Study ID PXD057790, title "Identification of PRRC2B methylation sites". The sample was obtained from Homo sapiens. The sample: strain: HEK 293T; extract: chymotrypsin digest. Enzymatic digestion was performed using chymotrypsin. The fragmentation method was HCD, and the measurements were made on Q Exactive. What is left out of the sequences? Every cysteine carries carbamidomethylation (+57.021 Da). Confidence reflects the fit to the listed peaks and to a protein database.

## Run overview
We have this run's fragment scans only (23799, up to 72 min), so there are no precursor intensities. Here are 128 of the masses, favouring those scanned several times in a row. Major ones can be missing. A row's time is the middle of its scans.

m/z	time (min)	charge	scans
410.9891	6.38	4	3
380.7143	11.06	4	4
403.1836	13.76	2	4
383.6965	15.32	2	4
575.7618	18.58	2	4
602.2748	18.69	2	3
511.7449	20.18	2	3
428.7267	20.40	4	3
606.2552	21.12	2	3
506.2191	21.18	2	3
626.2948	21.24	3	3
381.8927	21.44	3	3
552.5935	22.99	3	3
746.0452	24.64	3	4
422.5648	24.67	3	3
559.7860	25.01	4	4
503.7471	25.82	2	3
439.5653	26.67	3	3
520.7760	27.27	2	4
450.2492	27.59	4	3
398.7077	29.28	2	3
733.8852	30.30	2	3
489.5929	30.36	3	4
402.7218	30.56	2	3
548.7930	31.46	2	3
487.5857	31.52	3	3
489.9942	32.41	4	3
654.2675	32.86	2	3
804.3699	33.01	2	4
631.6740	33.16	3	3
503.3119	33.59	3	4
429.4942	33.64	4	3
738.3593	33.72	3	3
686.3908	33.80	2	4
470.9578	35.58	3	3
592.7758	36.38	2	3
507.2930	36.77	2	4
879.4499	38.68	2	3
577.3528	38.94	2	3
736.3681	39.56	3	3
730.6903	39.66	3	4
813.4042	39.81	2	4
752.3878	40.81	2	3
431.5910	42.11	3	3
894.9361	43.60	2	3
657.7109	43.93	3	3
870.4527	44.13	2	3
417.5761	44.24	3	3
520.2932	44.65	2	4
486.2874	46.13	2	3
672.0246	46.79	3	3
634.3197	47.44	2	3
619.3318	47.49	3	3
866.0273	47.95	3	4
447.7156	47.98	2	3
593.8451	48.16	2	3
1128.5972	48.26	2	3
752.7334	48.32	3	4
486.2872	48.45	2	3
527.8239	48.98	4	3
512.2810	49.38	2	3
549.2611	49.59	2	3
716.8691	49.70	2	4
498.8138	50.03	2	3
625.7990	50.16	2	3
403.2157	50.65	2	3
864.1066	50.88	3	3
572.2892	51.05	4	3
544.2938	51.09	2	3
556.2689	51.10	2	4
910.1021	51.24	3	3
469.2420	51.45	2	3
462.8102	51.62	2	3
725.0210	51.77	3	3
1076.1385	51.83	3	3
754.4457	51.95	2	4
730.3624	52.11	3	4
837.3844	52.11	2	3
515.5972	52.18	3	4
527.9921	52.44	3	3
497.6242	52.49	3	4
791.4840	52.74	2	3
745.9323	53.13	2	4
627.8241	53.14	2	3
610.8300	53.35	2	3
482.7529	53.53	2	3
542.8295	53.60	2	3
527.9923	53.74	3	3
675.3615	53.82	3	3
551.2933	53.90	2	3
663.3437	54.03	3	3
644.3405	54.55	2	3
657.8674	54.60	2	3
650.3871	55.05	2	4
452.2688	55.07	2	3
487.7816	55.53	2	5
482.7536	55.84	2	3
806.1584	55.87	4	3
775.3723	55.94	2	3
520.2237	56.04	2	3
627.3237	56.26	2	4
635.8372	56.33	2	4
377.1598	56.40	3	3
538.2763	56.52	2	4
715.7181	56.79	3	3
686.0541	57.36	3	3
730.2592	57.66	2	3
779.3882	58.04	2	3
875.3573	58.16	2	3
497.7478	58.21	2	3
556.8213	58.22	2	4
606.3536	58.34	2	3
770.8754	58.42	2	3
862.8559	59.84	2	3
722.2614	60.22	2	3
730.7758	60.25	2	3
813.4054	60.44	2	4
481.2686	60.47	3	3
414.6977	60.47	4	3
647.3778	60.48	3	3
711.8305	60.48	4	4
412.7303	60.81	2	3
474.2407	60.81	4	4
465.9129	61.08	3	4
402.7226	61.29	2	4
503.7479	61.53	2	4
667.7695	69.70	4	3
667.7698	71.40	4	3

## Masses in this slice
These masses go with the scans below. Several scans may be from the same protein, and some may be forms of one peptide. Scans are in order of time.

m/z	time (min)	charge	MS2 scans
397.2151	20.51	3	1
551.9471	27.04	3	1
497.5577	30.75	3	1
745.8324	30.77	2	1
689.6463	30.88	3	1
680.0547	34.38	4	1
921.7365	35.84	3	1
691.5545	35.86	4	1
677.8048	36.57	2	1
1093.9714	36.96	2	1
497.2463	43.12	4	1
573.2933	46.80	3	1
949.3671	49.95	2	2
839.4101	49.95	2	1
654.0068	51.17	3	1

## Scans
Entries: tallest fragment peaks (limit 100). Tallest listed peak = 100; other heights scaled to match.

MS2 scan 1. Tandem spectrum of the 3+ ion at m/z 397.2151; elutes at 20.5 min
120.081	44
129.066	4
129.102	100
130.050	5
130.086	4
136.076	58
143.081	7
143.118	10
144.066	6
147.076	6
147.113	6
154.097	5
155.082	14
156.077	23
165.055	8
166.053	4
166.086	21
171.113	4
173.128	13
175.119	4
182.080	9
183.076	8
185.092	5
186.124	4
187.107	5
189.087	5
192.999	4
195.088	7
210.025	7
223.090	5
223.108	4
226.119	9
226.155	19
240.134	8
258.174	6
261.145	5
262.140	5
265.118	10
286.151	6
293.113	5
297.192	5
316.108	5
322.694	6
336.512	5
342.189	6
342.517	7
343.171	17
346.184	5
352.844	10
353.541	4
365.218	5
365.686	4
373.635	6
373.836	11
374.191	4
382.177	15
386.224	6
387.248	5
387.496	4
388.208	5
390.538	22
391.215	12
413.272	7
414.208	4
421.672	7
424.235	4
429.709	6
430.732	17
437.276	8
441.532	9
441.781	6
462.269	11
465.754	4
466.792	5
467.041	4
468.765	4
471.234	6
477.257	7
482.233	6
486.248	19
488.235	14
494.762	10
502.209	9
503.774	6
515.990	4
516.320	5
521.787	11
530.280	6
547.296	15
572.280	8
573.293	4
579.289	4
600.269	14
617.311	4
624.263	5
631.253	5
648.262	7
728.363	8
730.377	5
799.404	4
Leading candidate: RADAGEKPKAF (prob. 98%)
Assigned peaks: Imm-F at 120.081; y1 at 166.086; b3 at 343.171; y3 at 365.218; precursor-H2O³⁺ at 391.215; b4 at 414.208; y8²⁺ at 424.235; y4 at 462.269; b5 at 471.234; b9²⁺ at 477.257; b10-H2O²⁺ at 503.774; a6 at 572.280; b6 at 600.269; b7 at 728.363

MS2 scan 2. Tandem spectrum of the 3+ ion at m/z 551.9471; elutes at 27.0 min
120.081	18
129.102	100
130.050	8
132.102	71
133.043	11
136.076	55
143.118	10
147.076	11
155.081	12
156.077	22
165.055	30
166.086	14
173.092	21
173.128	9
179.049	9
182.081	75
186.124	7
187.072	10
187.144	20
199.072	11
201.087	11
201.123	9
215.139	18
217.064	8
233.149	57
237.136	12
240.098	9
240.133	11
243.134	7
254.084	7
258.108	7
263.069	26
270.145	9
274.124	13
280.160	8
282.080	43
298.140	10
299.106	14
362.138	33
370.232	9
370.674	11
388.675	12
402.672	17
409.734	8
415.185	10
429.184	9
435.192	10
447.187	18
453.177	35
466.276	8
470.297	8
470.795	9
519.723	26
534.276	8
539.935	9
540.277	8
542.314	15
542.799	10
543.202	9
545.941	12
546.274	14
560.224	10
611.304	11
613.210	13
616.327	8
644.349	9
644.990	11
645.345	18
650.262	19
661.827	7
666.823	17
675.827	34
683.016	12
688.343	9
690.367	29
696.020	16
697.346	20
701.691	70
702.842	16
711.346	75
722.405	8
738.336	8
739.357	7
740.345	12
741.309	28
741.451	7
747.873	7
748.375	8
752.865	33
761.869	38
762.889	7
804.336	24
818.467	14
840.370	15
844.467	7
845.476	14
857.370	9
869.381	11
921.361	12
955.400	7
Leading candidate: EAMRKGKFSEGEATL (prob. 99%)
Assigned peaks: Imm-F at 120.081; y1 at 132.102; a2 at 173.092; b2 at 201.087; y2-H2O at 215.139; y2 at 233.149; int. GEA-H2O at 240.098; int. GEA at 258.108; precursor-H2O³⁺ at 545.941; precursor-NH3³⁺ at 546.274; b11²⁺ at 611.304; b5 at 616.327; b12-H2O²⁺ at 666.823; b12²⁺ at 675.827; b13²⁺ at 711.346; b14-H2O²⁺ at 752.865; b14²⁺ at 761.869; y14²⁺ at 762.889

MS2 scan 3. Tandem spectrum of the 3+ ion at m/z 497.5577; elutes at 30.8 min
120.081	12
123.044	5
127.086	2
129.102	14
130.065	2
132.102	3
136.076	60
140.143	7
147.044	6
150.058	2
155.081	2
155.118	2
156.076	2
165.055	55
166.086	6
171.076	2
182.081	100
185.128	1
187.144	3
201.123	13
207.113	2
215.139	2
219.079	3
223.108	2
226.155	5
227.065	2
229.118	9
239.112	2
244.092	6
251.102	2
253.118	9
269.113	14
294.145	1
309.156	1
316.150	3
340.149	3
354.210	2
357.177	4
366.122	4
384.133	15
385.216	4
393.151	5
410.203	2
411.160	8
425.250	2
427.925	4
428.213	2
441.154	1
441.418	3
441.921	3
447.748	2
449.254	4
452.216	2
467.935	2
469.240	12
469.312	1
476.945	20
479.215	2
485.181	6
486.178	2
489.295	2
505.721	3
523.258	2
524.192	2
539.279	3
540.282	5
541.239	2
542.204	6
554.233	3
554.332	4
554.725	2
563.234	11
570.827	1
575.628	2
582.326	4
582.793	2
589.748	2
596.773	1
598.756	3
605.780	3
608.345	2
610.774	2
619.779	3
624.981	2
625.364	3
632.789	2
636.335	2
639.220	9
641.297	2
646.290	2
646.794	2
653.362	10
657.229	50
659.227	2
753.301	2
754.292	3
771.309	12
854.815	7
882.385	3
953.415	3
Leading candidate: DMHTGDPKQDLAY (prob. 99%)
Assigned peaks: Imm-Y at 136.076; y1 at 182.081; int. LA at 185.128; int. DL-CO at 201.123; a2 at 219.079; int. PK at 226.155; int. DL at 229.118; int. HT at 239.112; int. QD at 244.092; y2 at 253.118; int. QDL at 357.177; b3-H2O at 366.122; b3 at 384.133; int. HTGD at 411.160; int. QDLA at 428.213; int. DPKQ at 469.240; b4 at 485.181; b9²⁺ at 505.721; b5-H2O at 524.192; b5 at 542.204; b10-H2O²⁺ at 554.233; b10-NH3²⁺ at 554.725; b10²⁺ at 563.234; int. PKQDL at 582.326; b11-H2O²⁺ at 610.774; b11²⁺ at 619.779; b6-H2O at 639.220; b12-H2O²⁺ at 646.290; b12-H2O²⁺ 13C at 646.794; int. PKQDLA at 653.362; b6 at 657.229; b8 at 882.385

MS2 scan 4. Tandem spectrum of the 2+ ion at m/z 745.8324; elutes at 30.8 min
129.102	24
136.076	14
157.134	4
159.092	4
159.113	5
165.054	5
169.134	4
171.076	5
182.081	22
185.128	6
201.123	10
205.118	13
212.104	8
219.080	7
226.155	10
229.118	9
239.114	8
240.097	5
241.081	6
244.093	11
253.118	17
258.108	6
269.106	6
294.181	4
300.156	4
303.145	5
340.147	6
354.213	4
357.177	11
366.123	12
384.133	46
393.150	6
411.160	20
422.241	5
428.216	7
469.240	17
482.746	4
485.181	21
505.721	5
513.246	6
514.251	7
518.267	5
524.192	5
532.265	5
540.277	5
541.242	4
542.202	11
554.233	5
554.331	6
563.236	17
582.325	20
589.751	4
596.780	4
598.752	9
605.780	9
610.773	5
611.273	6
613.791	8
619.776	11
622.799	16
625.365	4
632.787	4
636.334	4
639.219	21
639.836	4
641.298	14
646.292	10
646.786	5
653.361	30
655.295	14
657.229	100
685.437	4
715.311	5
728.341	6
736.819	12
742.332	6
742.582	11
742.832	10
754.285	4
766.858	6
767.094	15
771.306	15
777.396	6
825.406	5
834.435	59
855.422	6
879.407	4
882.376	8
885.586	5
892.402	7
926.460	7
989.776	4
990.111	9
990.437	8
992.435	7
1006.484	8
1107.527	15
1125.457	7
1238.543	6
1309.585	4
The same neutral mass as scan 3, at another charge and at about the same time. The peaks in common include scan 3's b5, b6, b8, b9²⁺, b10²⁺, b11²⁺, y1 and y2.
Leading candidate: DMHTGDPKQDLAY (prob. 99%)
Assigned peaks: Imm-Y at 136.076; int. LA-CO at 157.134; y1 at 182.081; int. LA at 185.128; int. DL-CO at 201.123; a2 at 219.080; int. PK at 226.155; int. DL at 229.118; int. HT at 239.114; int. QD at 244.093; y2 at 253.118; int. MH at 269.106; int. DLA at 300.156; int. PKQ at 354.213; int. QDL at 357.177; b3-H2O at 366.123; b3 at 384.133; int. HTGD at 411.160; int. QDLA at 428.216; int. DPKQ at 469.240; b4 at 485.181; b9²⁺ at 505.721; b5-H2O at 524.192; b5 at 542.202; b10-H2O²⁺ at 554.233; b10²⁺ at 563.236; int. PKQDL at 582.325; b11-H2O²⁺ at 610.773; b11-H2O²⁺ 13C at 611.273; y11-H2O²⁺ at 613.791; b11²⁺ at 619.776; y11²⁺ at 622.799; b6-H2O at 639.219; b12-H2O²⁺ at 646.292; b12-NH3²⁺ at 646.786; int. PKQDLA at 653.361; b12²⁺ at 655.295; b6 at 657.229; b7 at 754.285; y7 at 834.435; b8 at 882.376; y9 at 1006.484; y10 at 1107.527; b10 at 1125.457; b11 at 1238.543; b12 at 1309.585

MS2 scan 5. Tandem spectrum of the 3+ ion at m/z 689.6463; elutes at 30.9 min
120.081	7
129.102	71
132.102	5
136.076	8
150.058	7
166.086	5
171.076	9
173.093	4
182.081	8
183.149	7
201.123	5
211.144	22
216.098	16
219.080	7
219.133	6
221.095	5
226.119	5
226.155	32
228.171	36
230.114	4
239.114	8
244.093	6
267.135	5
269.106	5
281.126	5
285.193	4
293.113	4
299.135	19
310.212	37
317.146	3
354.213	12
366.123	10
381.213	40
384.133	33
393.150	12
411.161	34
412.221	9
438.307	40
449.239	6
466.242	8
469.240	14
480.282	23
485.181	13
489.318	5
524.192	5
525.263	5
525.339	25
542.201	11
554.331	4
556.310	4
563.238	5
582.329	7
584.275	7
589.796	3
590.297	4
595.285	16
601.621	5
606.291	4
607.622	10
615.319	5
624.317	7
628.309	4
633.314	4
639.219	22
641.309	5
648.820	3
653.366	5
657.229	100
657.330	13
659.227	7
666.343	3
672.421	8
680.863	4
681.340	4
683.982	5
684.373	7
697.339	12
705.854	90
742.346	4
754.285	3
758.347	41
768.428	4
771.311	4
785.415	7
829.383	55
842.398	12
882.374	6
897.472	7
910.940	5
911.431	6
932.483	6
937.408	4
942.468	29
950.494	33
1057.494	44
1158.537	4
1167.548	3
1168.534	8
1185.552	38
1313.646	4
Compared with scan 3, this peptide measures about 576.27 Da heavier. The peaks in common include that scan's b3, b4, b5, b6, b8, b10²⁺ and y1. Shifted by that mass: scan 3's y2 to 829.383 (y6 here).
Leading candidate: DMHTGDPKQDLAYERQY (prob. 99%)
Assigned peaks: Imm-Y at 136.076; y1 at 182.081; int. QD-CO at 216.098; a2 at 219.080; int. PK at 226.155; int. HT at 239.114; int. QD at 244.093; int. MH at 269.106; y2-NH3 at 293.113; int. PKQ at 354.213; b3-H2O at 366.123; b3 at 384.133; int. HTGD at 411.161; y3 at 466.242; int. DPKQ at 469.240; b4 at 485.181; b5-H2O at 524.192; b5 at 542.201; b10²⁺ at 563.238; int. PKQDL at 582.329; y9-H2O²⁺ at 584.275; y4 at 595.285; y15³⁺ at 607.622; b6-H2O at 639.219; y10-NH3²⁺ at 648.820; int. PKQDLA at 653.366; b6 at 657.229; y10²⁺ at 657.330; y11-NH3²⁺ at 697.339; y11²⁺ at 705.854; b7 at 754.285; y5 at 758.347; y6 at 829.383; y14²⁺ at 842.398; b8 at 882.374; y15²⁺ at 910.940; y7 at 942.468; y8 at 1057.494; y9-H2O at 1167.548; y9-NH3 at 1168.534; y9 at 1185.552; y10 at 1313.646

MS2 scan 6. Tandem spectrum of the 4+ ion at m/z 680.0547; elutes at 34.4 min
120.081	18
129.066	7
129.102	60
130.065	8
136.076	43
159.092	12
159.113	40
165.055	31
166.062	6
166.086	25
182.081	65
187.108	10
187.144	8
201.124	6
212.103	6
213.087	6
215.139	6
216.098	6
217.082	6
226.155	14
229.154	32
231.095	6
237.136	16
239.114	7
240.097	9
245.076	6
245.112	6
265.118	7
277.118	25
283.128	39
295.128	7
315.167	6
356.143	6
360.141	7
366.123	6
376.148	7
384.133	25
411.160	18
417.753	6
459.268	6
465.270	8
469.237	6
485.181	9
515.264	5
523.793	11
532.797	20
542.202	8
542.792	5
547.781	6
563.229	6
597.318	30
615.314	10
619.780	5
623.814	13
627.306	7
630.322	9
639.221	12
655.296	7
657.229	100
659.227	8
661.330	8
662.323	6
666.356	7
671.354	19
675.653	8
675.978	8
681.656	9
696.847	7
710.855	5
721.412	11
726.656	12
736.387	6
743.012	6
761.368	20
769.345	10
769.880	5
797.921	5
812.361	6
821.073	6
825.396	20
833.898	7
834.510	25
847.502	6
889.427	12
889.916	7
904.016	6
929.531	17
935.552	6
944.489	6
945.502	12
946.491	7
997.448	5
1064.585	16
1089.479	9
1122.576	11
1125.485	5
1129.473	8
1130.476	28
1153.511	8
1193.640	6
Leading candidate: DMHTGDPKQDLAYERQYEQQTY via the M+1 peak (prob. 99%)
Assigned peaks: Imm-Y at 136.076; y1 at 182.081; y2-H2O at 265.118; y2 at 283.128; a3 at 356.143; b3-H2O at 366.123; b3 at 384.133; int. HTGD at 411.160; int. DPKQ at 469.237; b4 at 485.181; b5 at 542.202; b11²⁺ at 619.780; b6-H2O at 639.221; b12²⁺ at 655.296; b6 at 657.229; b18³⁺ at 726.656; b19³⁺ at 769.345; b18²⁺ at 1089.479; b19²⁺ at 1153.511

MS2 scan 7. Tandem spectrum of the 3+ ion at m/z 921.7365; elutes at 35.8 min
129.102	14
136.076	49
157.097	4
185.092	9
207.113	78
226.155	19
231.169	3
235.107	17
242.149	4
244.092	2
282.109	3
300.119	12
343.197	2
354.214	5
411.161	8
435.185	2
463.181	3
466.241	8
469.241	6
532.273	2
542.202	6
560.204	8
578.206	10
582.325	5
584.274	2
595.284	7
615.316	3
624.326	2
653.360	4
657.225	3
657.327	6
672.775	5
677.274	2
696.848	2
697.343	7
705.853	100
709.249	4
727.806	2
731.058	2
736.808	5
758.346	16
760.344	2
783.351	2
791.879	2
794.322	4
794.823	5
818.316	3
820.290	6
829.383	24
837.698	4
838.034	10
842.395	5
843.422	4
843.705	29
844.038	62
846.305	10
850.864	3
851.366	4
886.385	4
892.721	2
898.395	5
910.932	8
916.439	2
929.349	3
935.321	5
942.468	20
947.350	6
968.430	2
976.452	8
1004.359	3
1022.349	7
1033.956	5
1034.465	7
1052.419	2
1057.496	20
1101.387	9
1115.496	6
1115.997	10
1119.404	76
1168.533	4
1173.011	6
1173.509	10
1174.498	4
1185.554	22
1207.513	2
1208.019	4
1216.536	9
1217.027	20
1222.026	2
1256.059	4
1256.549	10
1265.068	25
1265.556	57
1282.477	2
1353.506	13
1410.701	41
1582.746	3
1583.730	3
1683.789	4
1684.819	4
Relative to scan 5, this peptide measures about 696.27 Da heavier. Recurring here: that scan's y6, y7, y8, y9, y10²⁺, y11²⁺, y14²⁺ and y15²⁺. Shifted by that mass: scan 5's b6 to 1353.506 (b12 here).
Leading candidate: AYPSDYDMHTGDPKQDLAYERQY (prob. 99%)
Assigned peaks: Imm-Y at 136.076; int. PS-CO at 157.097; int. PS at 185.092; a2 at 207.113; int. PK at 226.155; b2 at 235.107; int. QD at 244.092; int. PSD-H2O at 282.109; int. PSD at 300.119; int. PKQ at 354.214; int. HTGD at 411.161; int. YPSD at 463.181; y3 at 466.241; int. DPKQ at 469.241; int. PSDYD at 578.206; int. PKQDL at 582.325; y9-H2O²⁺ at 584.274; y4 at 595.284; int. PKQDLA at 653.360; y10²⁺ at 657.327; y11-H2O²⁺ at 696.848; y11-NH3²⁺ at 697.343; y11²⁺ at 705.853; int. PSDYDM at 709.249; y5 at 758.346; y13²⁺ at 791.879; y6 at 829.383; y14²⁺ at 842.395; y21³⁺ at 843.705; y21³⁺ 13C at 844.038; y15²⁺ at 910.932; y7 at 942.468; y16²⁺ at 976.452; y17²⁺ at 1033.956; y17²⁺ 13C at 1034.465; y8 at 1057.496; y18²⁺ at 1115.496; y18²⁺ 13C at 1115.997; y9-NH3 at 1168.533; y19²⁺ at 1173.011; y19²⁺ 13C at 1173.509; y9 at 1185.554; y20-H2O²⁺ at 1207.513; y20-NH3²⁺ at 1208.019; y20²⁺ at 1216.536; y20²⁺ 13C at 1217.027; y21-NH3²⁺ at 1256.549; b12 at 1353.506; y11 at 1410.701; y13 at 1582.746; y14 at 1683.789

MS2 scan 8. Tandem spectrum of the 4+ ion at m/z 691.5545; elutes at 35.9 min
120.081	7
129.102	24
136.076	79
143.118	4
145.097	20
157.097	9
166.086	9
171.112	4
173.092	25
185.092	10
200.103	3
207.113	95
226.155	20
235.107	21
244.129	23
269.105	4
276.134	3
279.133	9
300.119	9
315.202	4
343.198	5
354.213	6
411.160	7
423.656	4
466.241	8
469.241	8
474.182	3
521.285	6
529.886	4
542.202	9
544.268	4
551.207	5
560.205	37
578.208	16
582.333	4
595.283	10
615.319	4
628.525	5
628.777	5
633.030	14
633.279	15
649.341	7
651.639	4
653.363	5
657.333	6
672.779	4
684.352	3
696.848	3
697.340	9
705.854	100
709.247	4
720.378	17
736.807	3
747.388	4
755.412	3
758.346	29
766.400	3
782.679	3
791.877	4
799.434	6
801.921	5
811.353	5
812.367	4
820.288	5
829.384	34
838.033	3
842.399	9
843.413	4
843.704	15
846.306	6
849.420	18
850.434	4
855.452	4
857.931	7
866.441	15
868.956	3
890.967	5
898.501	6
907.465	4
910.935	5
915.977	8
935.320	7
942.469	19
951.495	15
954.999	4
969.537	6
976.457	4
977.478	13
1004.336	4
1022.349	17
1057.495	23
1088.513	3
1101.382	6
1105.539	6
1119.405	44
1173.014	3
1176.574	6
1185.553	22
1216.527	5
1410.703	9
The same neutral mass as scan 7, in a different charge state and at about the same time. Shared peaks include scan 7's y11²⁺, y13²⁺, y14²⁺, y15²⁺, y16²⁺, y19²⁺, y20²⁺ and y21³⁺.
Leading candidate: AYPSDYDMHTGDPKQDLAYERQY (prob. 99%)
Assigned peaks: Imm-Y at 136.076; int. PS-CO at 157.097; int. PS at 185.092; a2 at 207.113; int. PK at 226.155; b2 at 235.107; int. MH at 269.105; int. PSD at 300.119; int. PKQ at 354.213; int. HTGD at 411.160; y3 at 466.241; int. DPKQ at 469.241; int. PSDYD at 578.208; y4 at 595.283; y21⁴⁺ at 633.030; y21⁴⁺ 13C at 633.279; int. PKQDLA at 653.363; y10²⁺ at 657.333; y11-H2O²⁺ at 696.848; y11-NH3²⁺ at 697.340; y11²⁺ at 705.854; int. PSDYDM at 709.247; y5 at 758.346; y13²⁺ at 791.877; y20³⁺ at 811.353; y6 at 829.384; y14²⁺ at 842.399; y21³⁺ at 843.704; y15²⁺ at 910.935; y7 at 942.469; y16²⁺ at 976.457; y8 at 1057.495; y19²⁺ at 1173.014; y9 at 1185.553; y20²⁺ at 1216.527; y11 at 1410.703
Further peaks fit a co-eluting peptide: TAAVEAKQVAQQEAQRAQF, 3+, precursor 692.03. Ions: y1 at 166.086; b2 at 173.092; b3 at 244.129; b4 at 343.198; y4 at 521.285; y5 at 649.341; y6 at 720.378; b8 at 799.434; y7 at 849.420; b9 at 898.501; b10 at 969.537; y8 at 977.478; y9 at 1105.539; y10 at 1176.574

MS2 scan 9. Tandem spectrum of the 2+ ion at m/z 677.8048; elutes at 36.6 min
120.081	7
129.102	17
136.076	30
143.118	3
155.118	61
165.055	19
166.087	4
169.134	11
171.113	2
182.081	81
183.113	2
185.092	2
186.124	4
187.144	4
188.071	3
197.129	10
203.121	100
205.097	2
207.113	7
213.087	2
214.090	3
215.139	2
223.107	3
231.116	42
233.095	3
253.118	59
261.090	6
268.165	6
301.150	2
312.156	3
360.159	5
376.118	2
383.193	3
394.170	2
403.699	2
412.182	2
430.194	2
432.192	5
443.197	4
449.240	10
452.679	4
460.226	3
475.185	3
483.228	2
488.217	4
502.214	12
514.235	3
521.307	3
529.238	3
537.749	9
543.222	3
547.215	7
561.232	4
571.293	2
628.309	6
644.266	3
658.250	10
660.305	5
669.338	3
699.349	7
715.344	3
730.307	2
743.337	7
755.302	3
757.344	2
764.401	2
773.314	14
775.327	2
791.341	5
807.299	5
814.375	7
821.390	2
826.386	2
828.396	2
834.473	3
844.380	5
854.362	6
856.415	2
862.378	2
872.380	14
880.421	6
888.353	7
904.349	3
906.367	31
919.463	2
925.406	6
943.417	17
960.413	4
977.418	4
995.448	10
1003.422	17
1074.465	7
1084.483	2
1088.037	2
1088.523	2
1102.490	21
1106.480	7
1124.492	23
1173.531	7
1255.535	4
Leading candidate: VMEDGKMDPVAY (prob. 99%)
Assigned peaks: Imm-Y at 136.076; int. VA-CO at 143.118; int. PV-CO at 169.134; int. VA at 171.113; y1 at 182.081; int. DP-CO at 185.092; int. GK at 186.124; int. PV at 197.129; a2 at 203.121; int. DP at 213.087; b2 at 231.116; int. ME-CO at 233.095; y2 at 253.118; int. ME at 261.090; int. PVA at 268.165; int. DGK at 301.150; int. DPV at 312.156; b3 at 360.159; int. MED at 376.118; int. DPVA at 383.193; int. EDGK at 430.194; int. DGKM at 432.192; int. MDPV at 443.197; y4 at 449.240; b4 at 475.185; b9²⁺ at 502.214; b6 at 660.305; b7 at 791.341; y8 at 880.421; b8-H2O at 888.353; b8 at 906.367; y9 at 995.448; b9 at 1003.422; b10-H2O at 1084.483; b10 at 1102.490; y10-H2O at 1106.480; y10 at 1124.492; b11 at 1173.531; y11 at 1255.535

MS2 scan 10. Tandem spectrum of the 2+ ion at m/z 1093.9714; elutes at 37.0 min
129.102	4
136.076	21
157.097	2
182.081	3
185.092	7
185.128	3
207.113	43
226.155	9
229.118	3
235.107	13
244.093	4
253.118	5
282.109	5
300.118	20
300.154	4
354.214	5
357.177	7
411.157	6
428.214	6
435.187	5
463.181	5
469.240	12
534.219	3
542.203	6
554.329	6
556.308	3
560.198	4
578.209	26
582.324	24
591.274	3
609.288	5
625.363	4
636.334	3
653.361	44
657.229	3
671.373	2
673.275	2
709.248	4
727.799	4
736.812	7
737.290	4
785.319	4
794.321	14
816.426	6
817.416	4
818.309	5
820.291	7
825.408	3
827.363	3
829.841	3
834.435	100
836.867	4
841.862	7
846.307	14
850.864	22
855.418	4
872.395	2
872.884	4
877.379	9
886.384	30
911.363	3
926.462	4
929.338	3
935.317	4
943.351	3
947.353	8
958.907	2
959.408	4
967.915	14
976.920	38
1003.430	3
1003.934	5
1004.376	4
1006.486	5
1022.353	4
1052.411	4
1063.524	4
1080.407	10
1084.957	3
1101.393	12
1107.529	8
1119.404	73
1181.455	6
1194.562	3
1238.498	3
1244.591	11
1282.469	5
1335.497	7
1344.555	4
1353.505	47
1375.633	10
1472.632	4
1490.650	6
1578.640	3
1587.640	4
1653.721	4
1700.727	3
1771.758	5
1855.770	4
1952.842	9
Relative to scan 7, the neutral mass is about 576.26 Da lighter. The peaks in common include that scan's b2 and b12. Moved by the same mass: scan 7's y5 to 182.081 (y1 here), y6 to 253.118 (y2 here), y9 to 609.288 (y5 here), y11 to 834.435 (y7 here), y13 to 1006.486 (y9 here).
Leading candidate: AYPSDYDMHTGDPKQDLAY (prob. 99%)
Assigned peaks: Imm-Y at 136.076; int. PS-CO at 157.097; y1 at 182.081; int. PS at 185.092; int. LA at 185.128; a2 at 207.113; int. PK at 226.155; int. DL at 229.118; b2 at 235.107; int. QD at 244.093; y2 at 253.118; int. PSD-H2O at 282.109; int. PSD at 300.118; int. DLA at 300.154; int. PKQ at 354.214; int. QDL at 357.177; int. QDLA at 428.214; int. YPSD at 463.181; int. DPKQ at 469.240; b5 at 534.219; int. PSDYD at 578.209; int. PKQDL at 582.324; y5-H2O at 591.274; y5 at 609.288; int. PKQDLA at 653.361; int. PSDYDM at 709.248; y7-H2O at 816.426; y7-NH3 at 817.416; y14²⁺ at 827.363; y7 at 834.435; b16²⁺ at 911.363; b8 at 943.351; b17-H2O²⁺ at 958.907; b17-NH3²⁺ at 959.408; b17²⁺ at 967.915; y17²⁺ at 976.920; b18²⁺ at 1003.430; b18²⁺ 13C at 1003.934; y9 at 1006.486; a9 at 1052.411; b9 at 1080.407; precursor-H2O²⁺ at 1084.957; y10 at 1107.529; b10 at 1181.455; y11 at 1244.591; b12-H2O at 1335.497; b12 at 1353.505; y12 at 1375.633; y13 at 1490.650; b14 at 1578.640; y14 at 1653.721; y16 at 1855.770; y17 at 1952.842

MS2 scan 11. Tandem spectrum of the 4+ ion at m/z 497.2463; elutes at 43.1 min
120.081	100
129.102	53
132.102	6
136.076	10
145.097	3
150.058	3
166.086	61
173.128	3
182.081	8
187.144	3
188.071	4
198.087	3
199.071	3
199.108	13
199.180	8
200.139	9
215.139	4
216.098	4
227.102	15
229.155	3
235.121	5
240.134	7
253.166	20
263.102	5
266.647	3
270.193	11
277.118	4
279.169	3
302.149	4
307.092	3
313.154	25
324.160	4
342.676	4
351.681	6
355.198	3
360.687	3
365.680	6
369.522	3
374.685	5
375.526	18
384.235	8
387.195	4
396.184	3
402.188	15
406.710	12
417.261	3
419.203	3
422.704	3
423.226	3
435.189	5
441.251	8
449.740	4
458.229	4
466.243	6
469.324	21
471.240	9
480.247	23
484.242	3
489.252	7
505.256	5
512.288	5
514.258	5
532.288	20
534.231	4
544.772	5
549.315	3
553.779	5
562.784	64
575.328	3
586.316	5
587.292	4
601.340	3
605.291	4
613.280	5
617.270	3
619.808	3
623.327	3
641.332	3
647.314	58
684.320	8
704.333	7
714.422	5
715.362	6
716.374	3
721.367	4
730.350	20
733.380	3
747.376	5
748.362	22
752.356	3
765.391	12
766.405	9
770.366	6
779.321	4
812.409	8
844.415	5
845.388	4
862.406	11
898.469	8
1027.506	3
Leading candidate: LRFDDTNPEKEEAKFF (prob. 99%)
Assigned peaks: Imm-F at 120.081; y1 at 166.086; int. TN-H2O at 198.087; int. PE-CO at 199.108; int. AK at 200.139; int. TN at 216.098; int. PE at 227.102; b2-NH3 at 253.166; int. FD at 263.102; b4²⁺ at 266.647; b2 at 270.193; y2 at 313.154; b5²⁺ at 324.160; int. PEK at 355.198; b6-H2O²⁺ at 365.680; b6²⁺ at 374.685; y9³⁺ at 375.526; b3 at 417.261; int. RFD at 419.203; b7-H2O²⁺ at 422.704; y3 at 441.251; y7²⁺ at 449.740; int. PEKE at 484.242; y8-H2O²⁺ at 505.256; y4 at 512.288; y8²⁺ at 514.258; b4 at 532.288; int. RFDD at 534.231; y9-H2O²⁺ at 553.779; y9²⁺ at 562.784; int. PEKEE at 613.280; y10²⁺ at 619.808; y5 at 641.332; b5 at 647.314; int. PEKEEA at 684.320; b6-H2O at 730.350; b6 at 748.362; y6-H2O at 752.356; y6 at 770.366; b7 at 862.406; y7 at 898.469; y8 at 1027.506

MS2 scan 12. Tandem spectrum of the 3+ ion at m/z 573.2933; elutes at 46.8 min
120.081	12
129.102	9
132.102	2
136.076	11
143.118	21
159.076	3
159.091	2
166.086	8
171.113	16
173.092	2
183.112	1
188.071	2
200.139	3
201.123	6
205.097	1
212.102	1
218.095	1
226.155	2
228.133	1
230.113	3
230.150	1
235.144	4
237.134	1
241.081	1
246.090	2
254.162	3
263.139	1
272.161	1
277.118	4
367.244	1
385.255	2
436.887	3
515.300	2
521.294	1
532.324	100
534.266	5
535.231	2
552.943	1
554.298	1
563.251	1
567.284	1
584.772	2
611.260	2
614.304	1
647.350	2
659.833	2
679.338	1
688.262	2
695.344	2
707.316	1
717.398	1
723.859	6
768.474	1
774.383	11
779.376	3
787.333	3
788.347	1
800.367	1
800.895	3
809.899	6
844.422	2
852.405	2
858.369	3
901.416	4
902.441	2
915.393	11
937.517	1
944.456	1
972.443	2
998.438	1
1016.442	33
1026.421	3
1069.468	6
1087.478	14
Leading candidate: VATGAVRDWDDPRLF (prob. 99%)
Assigned peaks: Imm-F at 120.081; a2 at 143.118; int. TG at 159.076; Imm-W at 159.091; y1 at 166.086; b2 at 171.113; int. AT at 173.092; int. ATG-H2O at 212.102; int. GAV at 228.133; int. ATG at 230.113; int. PR at 254.162; b3 at 272.161; int. PRL at 367.244; y4-NH3 at 515.300; y4 at 532.324; precursor-H2O³⁺ at 567.284; b11-H2O²⁺ at 584.772; y5 at 647.350; y10²⁺ at 659.833; y11²⁺ at 695.344; y12²⁺ at 723.859; y13²⁺ at 774.383; y14-H2O²⁺ at 800.895; y14²⁺ at 809.899

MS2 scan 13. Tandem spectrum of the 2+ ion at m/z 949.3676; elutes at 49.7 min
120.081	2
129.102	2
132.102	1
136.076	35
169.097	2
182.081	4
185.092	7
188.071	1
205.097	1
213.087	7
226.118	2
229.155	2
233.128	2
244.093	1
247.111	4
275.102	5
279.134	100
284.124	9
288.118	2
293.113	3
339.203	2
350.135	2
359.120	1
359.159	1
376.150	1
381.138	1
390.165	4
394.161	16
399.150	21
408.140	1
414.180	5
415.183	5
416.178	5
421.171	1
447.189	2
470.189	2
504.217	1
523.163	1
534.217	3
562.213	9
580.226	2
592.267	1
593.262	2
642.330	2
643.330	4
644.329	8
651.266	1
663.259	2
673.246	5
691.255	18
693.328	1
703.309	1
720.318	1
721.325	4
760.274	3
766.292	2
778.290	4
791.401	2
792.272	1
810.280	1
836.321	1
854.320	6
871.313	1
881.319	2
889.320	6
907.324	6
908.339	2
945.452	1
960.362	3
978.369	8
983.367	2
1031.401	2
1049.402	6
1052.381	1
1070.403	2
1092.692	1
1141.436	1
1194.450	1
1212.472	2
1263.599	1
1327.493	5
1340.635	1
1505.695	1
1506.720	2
Leading candidate: [+42.0106]-SYPADDYESEAAYDPY (prob. 99%)
Assigned peaks: Imm-Y at 136.076; int. PA at 169.097; y1 at 182.081; int. DP-CO at 185.092; int. DP at 213.087; b2-H2O at 275.102; y2 at 279.134; int. PAD at 284.124; int. SEA at 288.118; b2 at 293.113; int. AYD at 350.135; int. SEAA at 359.159; y3-H2O at 376.150; b3 at 390.165; y3 at 394.161; int. PADD at 399.150; int. DYE at 408.140; int. AAYD at 421.171; int. YPAD at 447.189; int. DDYE at 523.163; int. PADDY at 562.213; a6 at 663.259; b6-H2O at 673.246; b6 at 691.255; b7 at 854.320; b8 at 983.367; b9-H2O at 1052.381; b9 at 1070.403

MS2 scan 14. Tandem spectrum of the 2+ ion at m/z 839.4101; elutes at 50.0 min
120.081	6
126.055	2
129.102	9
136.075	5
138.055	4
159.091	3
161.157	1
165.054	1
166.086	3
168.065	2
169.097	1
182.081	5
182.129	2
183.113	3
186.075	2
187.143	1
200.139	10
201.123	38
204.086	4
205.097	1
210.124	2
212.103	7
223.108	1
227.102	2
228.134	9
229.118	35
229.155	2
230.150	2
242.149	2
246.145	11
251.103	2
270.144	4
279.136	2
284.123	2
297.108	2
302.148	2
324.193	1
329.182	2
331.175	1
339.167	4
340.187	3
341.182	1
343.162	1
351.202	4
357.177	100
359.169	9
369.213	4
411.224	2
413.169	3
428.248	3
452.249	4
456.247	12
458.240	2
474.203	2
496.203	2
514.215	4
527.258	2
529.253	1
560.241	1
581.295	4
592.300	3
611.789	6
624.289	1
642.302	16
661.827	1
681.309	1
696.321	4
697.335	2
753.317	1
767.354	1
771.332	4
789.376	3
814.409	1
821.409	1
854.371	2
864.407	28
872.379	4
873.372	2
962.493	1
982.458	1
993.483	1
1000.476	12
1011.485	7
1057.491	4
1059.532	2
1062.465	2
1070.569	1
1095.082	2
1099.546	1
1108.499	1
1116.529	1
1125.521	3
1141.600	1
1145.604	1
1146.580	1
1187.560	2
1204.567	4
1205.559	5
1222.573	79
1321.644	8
Leading candidate: DIQVPNFPADETKGF (prob. 99%)
Assigned peaks: Imm-F at 120.081; y1 at 166.086; int. PA at 169.097; int. QV-CO at 200.139; a2 at 201.123; y2-H2O at 205.097; int. PN at 212.103; y2 at 223.108; int. QV at 228.134; b2 at 229.118; int. TK at 230.150; int. IQ at 242.149; int. PAD at 284.123; a3 at 329.182; b3-H2O at 339.167; y3 at 351.202; b3 at 357.177; int. PNF at 359.169; int. PADE at 413.169; a4 at 428.248; y4 at 452.249; b4 at 456.247; int. VPNF at 458.240; int. PADET at 514.215; int. PNFPA at 527.258; y5 at 581.295; y11²⁺ at 611.789; y6 at 696.321; y7 at 767.354; b7 at 814.409; y8 at 864.407; y9-H2O at 993.483; y9 at 1011.485; y10-NH3 at 1108.499; y10 at 1125.521; y11-H2O at 1204.567; y11-NH3 at 1205.559; y11 at 1222.573; y12 at 1321.644

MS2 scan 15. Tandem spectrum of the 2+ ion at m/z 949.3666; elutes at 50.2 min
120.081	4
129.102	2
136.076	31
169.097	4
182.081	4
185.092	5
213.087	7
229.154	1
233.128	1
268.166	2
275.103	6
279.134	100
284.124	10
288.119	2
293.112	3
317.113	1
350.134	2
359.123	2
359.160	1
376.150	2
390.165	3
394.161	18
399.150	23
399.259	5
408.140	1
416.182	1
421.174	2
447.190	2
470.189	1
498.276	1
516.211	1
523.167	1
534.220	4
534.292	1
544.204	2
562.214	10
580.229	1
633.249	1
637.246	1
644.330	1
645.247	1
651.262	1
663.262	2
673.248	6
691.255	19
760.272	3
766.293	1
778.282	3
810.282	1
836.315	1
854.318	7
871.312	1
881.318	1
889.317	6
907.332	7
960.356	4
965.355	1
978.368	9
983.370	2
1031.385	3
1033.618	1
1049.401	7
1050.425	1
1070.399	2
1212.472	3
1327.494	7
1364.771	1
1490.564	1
Same precursor as scan 13. Shared peaks include that scan's b3, b6, b7, b8, b9, y1, y2 and y3.
Leading candidate: [+42.0106]-SYPADDYESEAAYDPY (prob. 99%)
Assigned peaks: Imm-Y at 136.076; int. PA at 169.097; y1 at 182.081; int. DP-CO at 185.092; int. DP at 213.087; b2-H2O at 275.103; y2 at 279.134; int. PAD at 284.124; int. SEA at 288.119; b2 at 293.112; int. AYD at 350.134; y3-H2O at 376.150; b3 at 390.165; y3 at 394.161; int. PADD at 399.150; int. DYE at 408.140; int. AAYD at 421.174; int. YPAD at 447.190; int. DDYE at 523.167; int. PADDY at 562.214; a6 at 663.262; b6-H2O at 673.248; b6 at 691.255; b7-H2O at 836.315; b7 at 854.318; b8-H2O at 965.355; b8 at 983.370; b9 at 1070.399; y13-H2O at 1490.564

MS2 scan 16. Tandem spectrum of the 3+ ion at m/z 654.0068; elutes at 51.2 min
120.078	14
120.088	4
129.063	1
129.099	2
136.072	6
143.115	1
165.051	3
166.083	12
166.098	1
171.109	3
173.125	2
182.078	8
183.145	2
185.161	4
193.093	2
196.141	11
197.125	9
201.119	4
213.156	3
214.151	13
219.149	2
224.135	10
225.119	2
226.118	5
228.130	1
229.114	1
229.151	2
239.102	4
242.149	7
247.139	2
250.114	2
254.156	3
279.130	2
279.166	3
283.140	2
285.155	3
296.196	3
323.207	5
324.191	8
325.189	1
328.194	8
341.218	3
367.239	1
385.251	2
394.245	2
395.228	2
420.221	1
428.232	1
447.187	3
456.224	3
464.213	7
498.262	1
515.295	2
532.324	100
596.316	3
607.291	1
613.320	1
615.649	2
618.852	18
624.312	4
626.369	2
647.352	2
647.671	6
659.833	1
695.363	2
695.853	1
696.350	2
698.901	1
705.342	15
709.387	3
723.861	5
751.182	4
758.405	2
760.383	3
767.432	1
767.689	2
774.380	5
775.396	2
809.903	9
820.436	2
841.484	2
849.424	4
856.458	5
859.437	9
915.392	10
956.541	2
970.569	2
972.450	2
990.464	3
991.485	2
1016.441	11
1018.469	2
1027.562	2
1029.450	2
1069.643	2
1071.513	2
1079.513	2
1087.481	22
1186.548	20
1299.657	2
Leading candidate: QLVATGAVRDWDDPRLF via the M+1 peak (prob. 99%)
Assigned peaks: b2 at 242.149; y2 at 279.166; b3-H2O at 323.207; b3-NH3 at 324.191; b3 at 341.218; b4-H2O at 394.245; b4-NH3 at 395.228; y4-NH3 at 515.295; y4 at 532.324; y5 at 647.352; precursor-H2O³⁺ at 647.671; y10²⁺ at 659.833; b13-H2O²⁺ at 705.342; y12²⁺ at 723.861; y13²⁺ at 774.380; y14²⁺ at 809.903; y15²⁺ at 859.437

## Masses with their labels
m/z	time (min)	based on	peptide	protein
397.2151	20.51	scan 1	RADAGEKPKAF	QARS1
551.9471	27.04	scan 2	EAMRKGKFSEGEATL	QARS1
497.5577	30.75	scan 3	DMHTGDPKQDLAY	EIF3L
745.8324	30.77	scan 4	DMHTGDPKQDLAY	EIF3L
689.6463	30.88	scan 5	DMHTGDPKQDLAYERQY	EIF3L
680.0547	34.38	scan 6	DMHTGDPKQDLAYERQYEQQTY via the M+1 peak	EIF3L
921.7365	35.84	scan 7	AYPSDYDMHTGDPKQDLAYERQY	EIF3L
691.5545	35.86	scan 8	AYPSDYDMHTGDPKQDLAYERQY	EIF3L
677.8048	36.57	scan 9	VMEDGKMDPVAY	QARS1
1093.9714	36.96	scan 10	AYPSDYDMHTGDPKQDLAY	EIF3L
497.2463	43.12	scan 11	LRFDDTNPEKEEAKFF	QARS1
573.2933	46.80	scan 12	VATGAVRDWDDPRLF	QARS1
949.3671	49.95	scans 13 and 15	[+42.0106]-SYPADDYESEAAYDPY	EIF3L
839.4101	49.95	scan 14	DIQVPNFPADETKGF	QARS1
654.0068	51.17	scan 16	QLVATGAVRDWDDPRLF via the M+1 peak	QARS1

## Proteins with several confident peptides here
- Scans 1, 2, 9, 11, 12, 14 and 16: 7 peptides of Glutamine--tRNA ligase (QARS1, P47897). These scans cover residues 300-315, 388-402, 407-418, 501-517, 589-603 and 667-677 of its 775 residues.
- Scans 3, 4, 5, 6, 7, 8, 10, 13 and 15: 6 peptides of Eukaryotic translation initiation factor 3 subunit L (EIF3L, Q9Y262). These scans cover residues 2-45 of its 564 residues.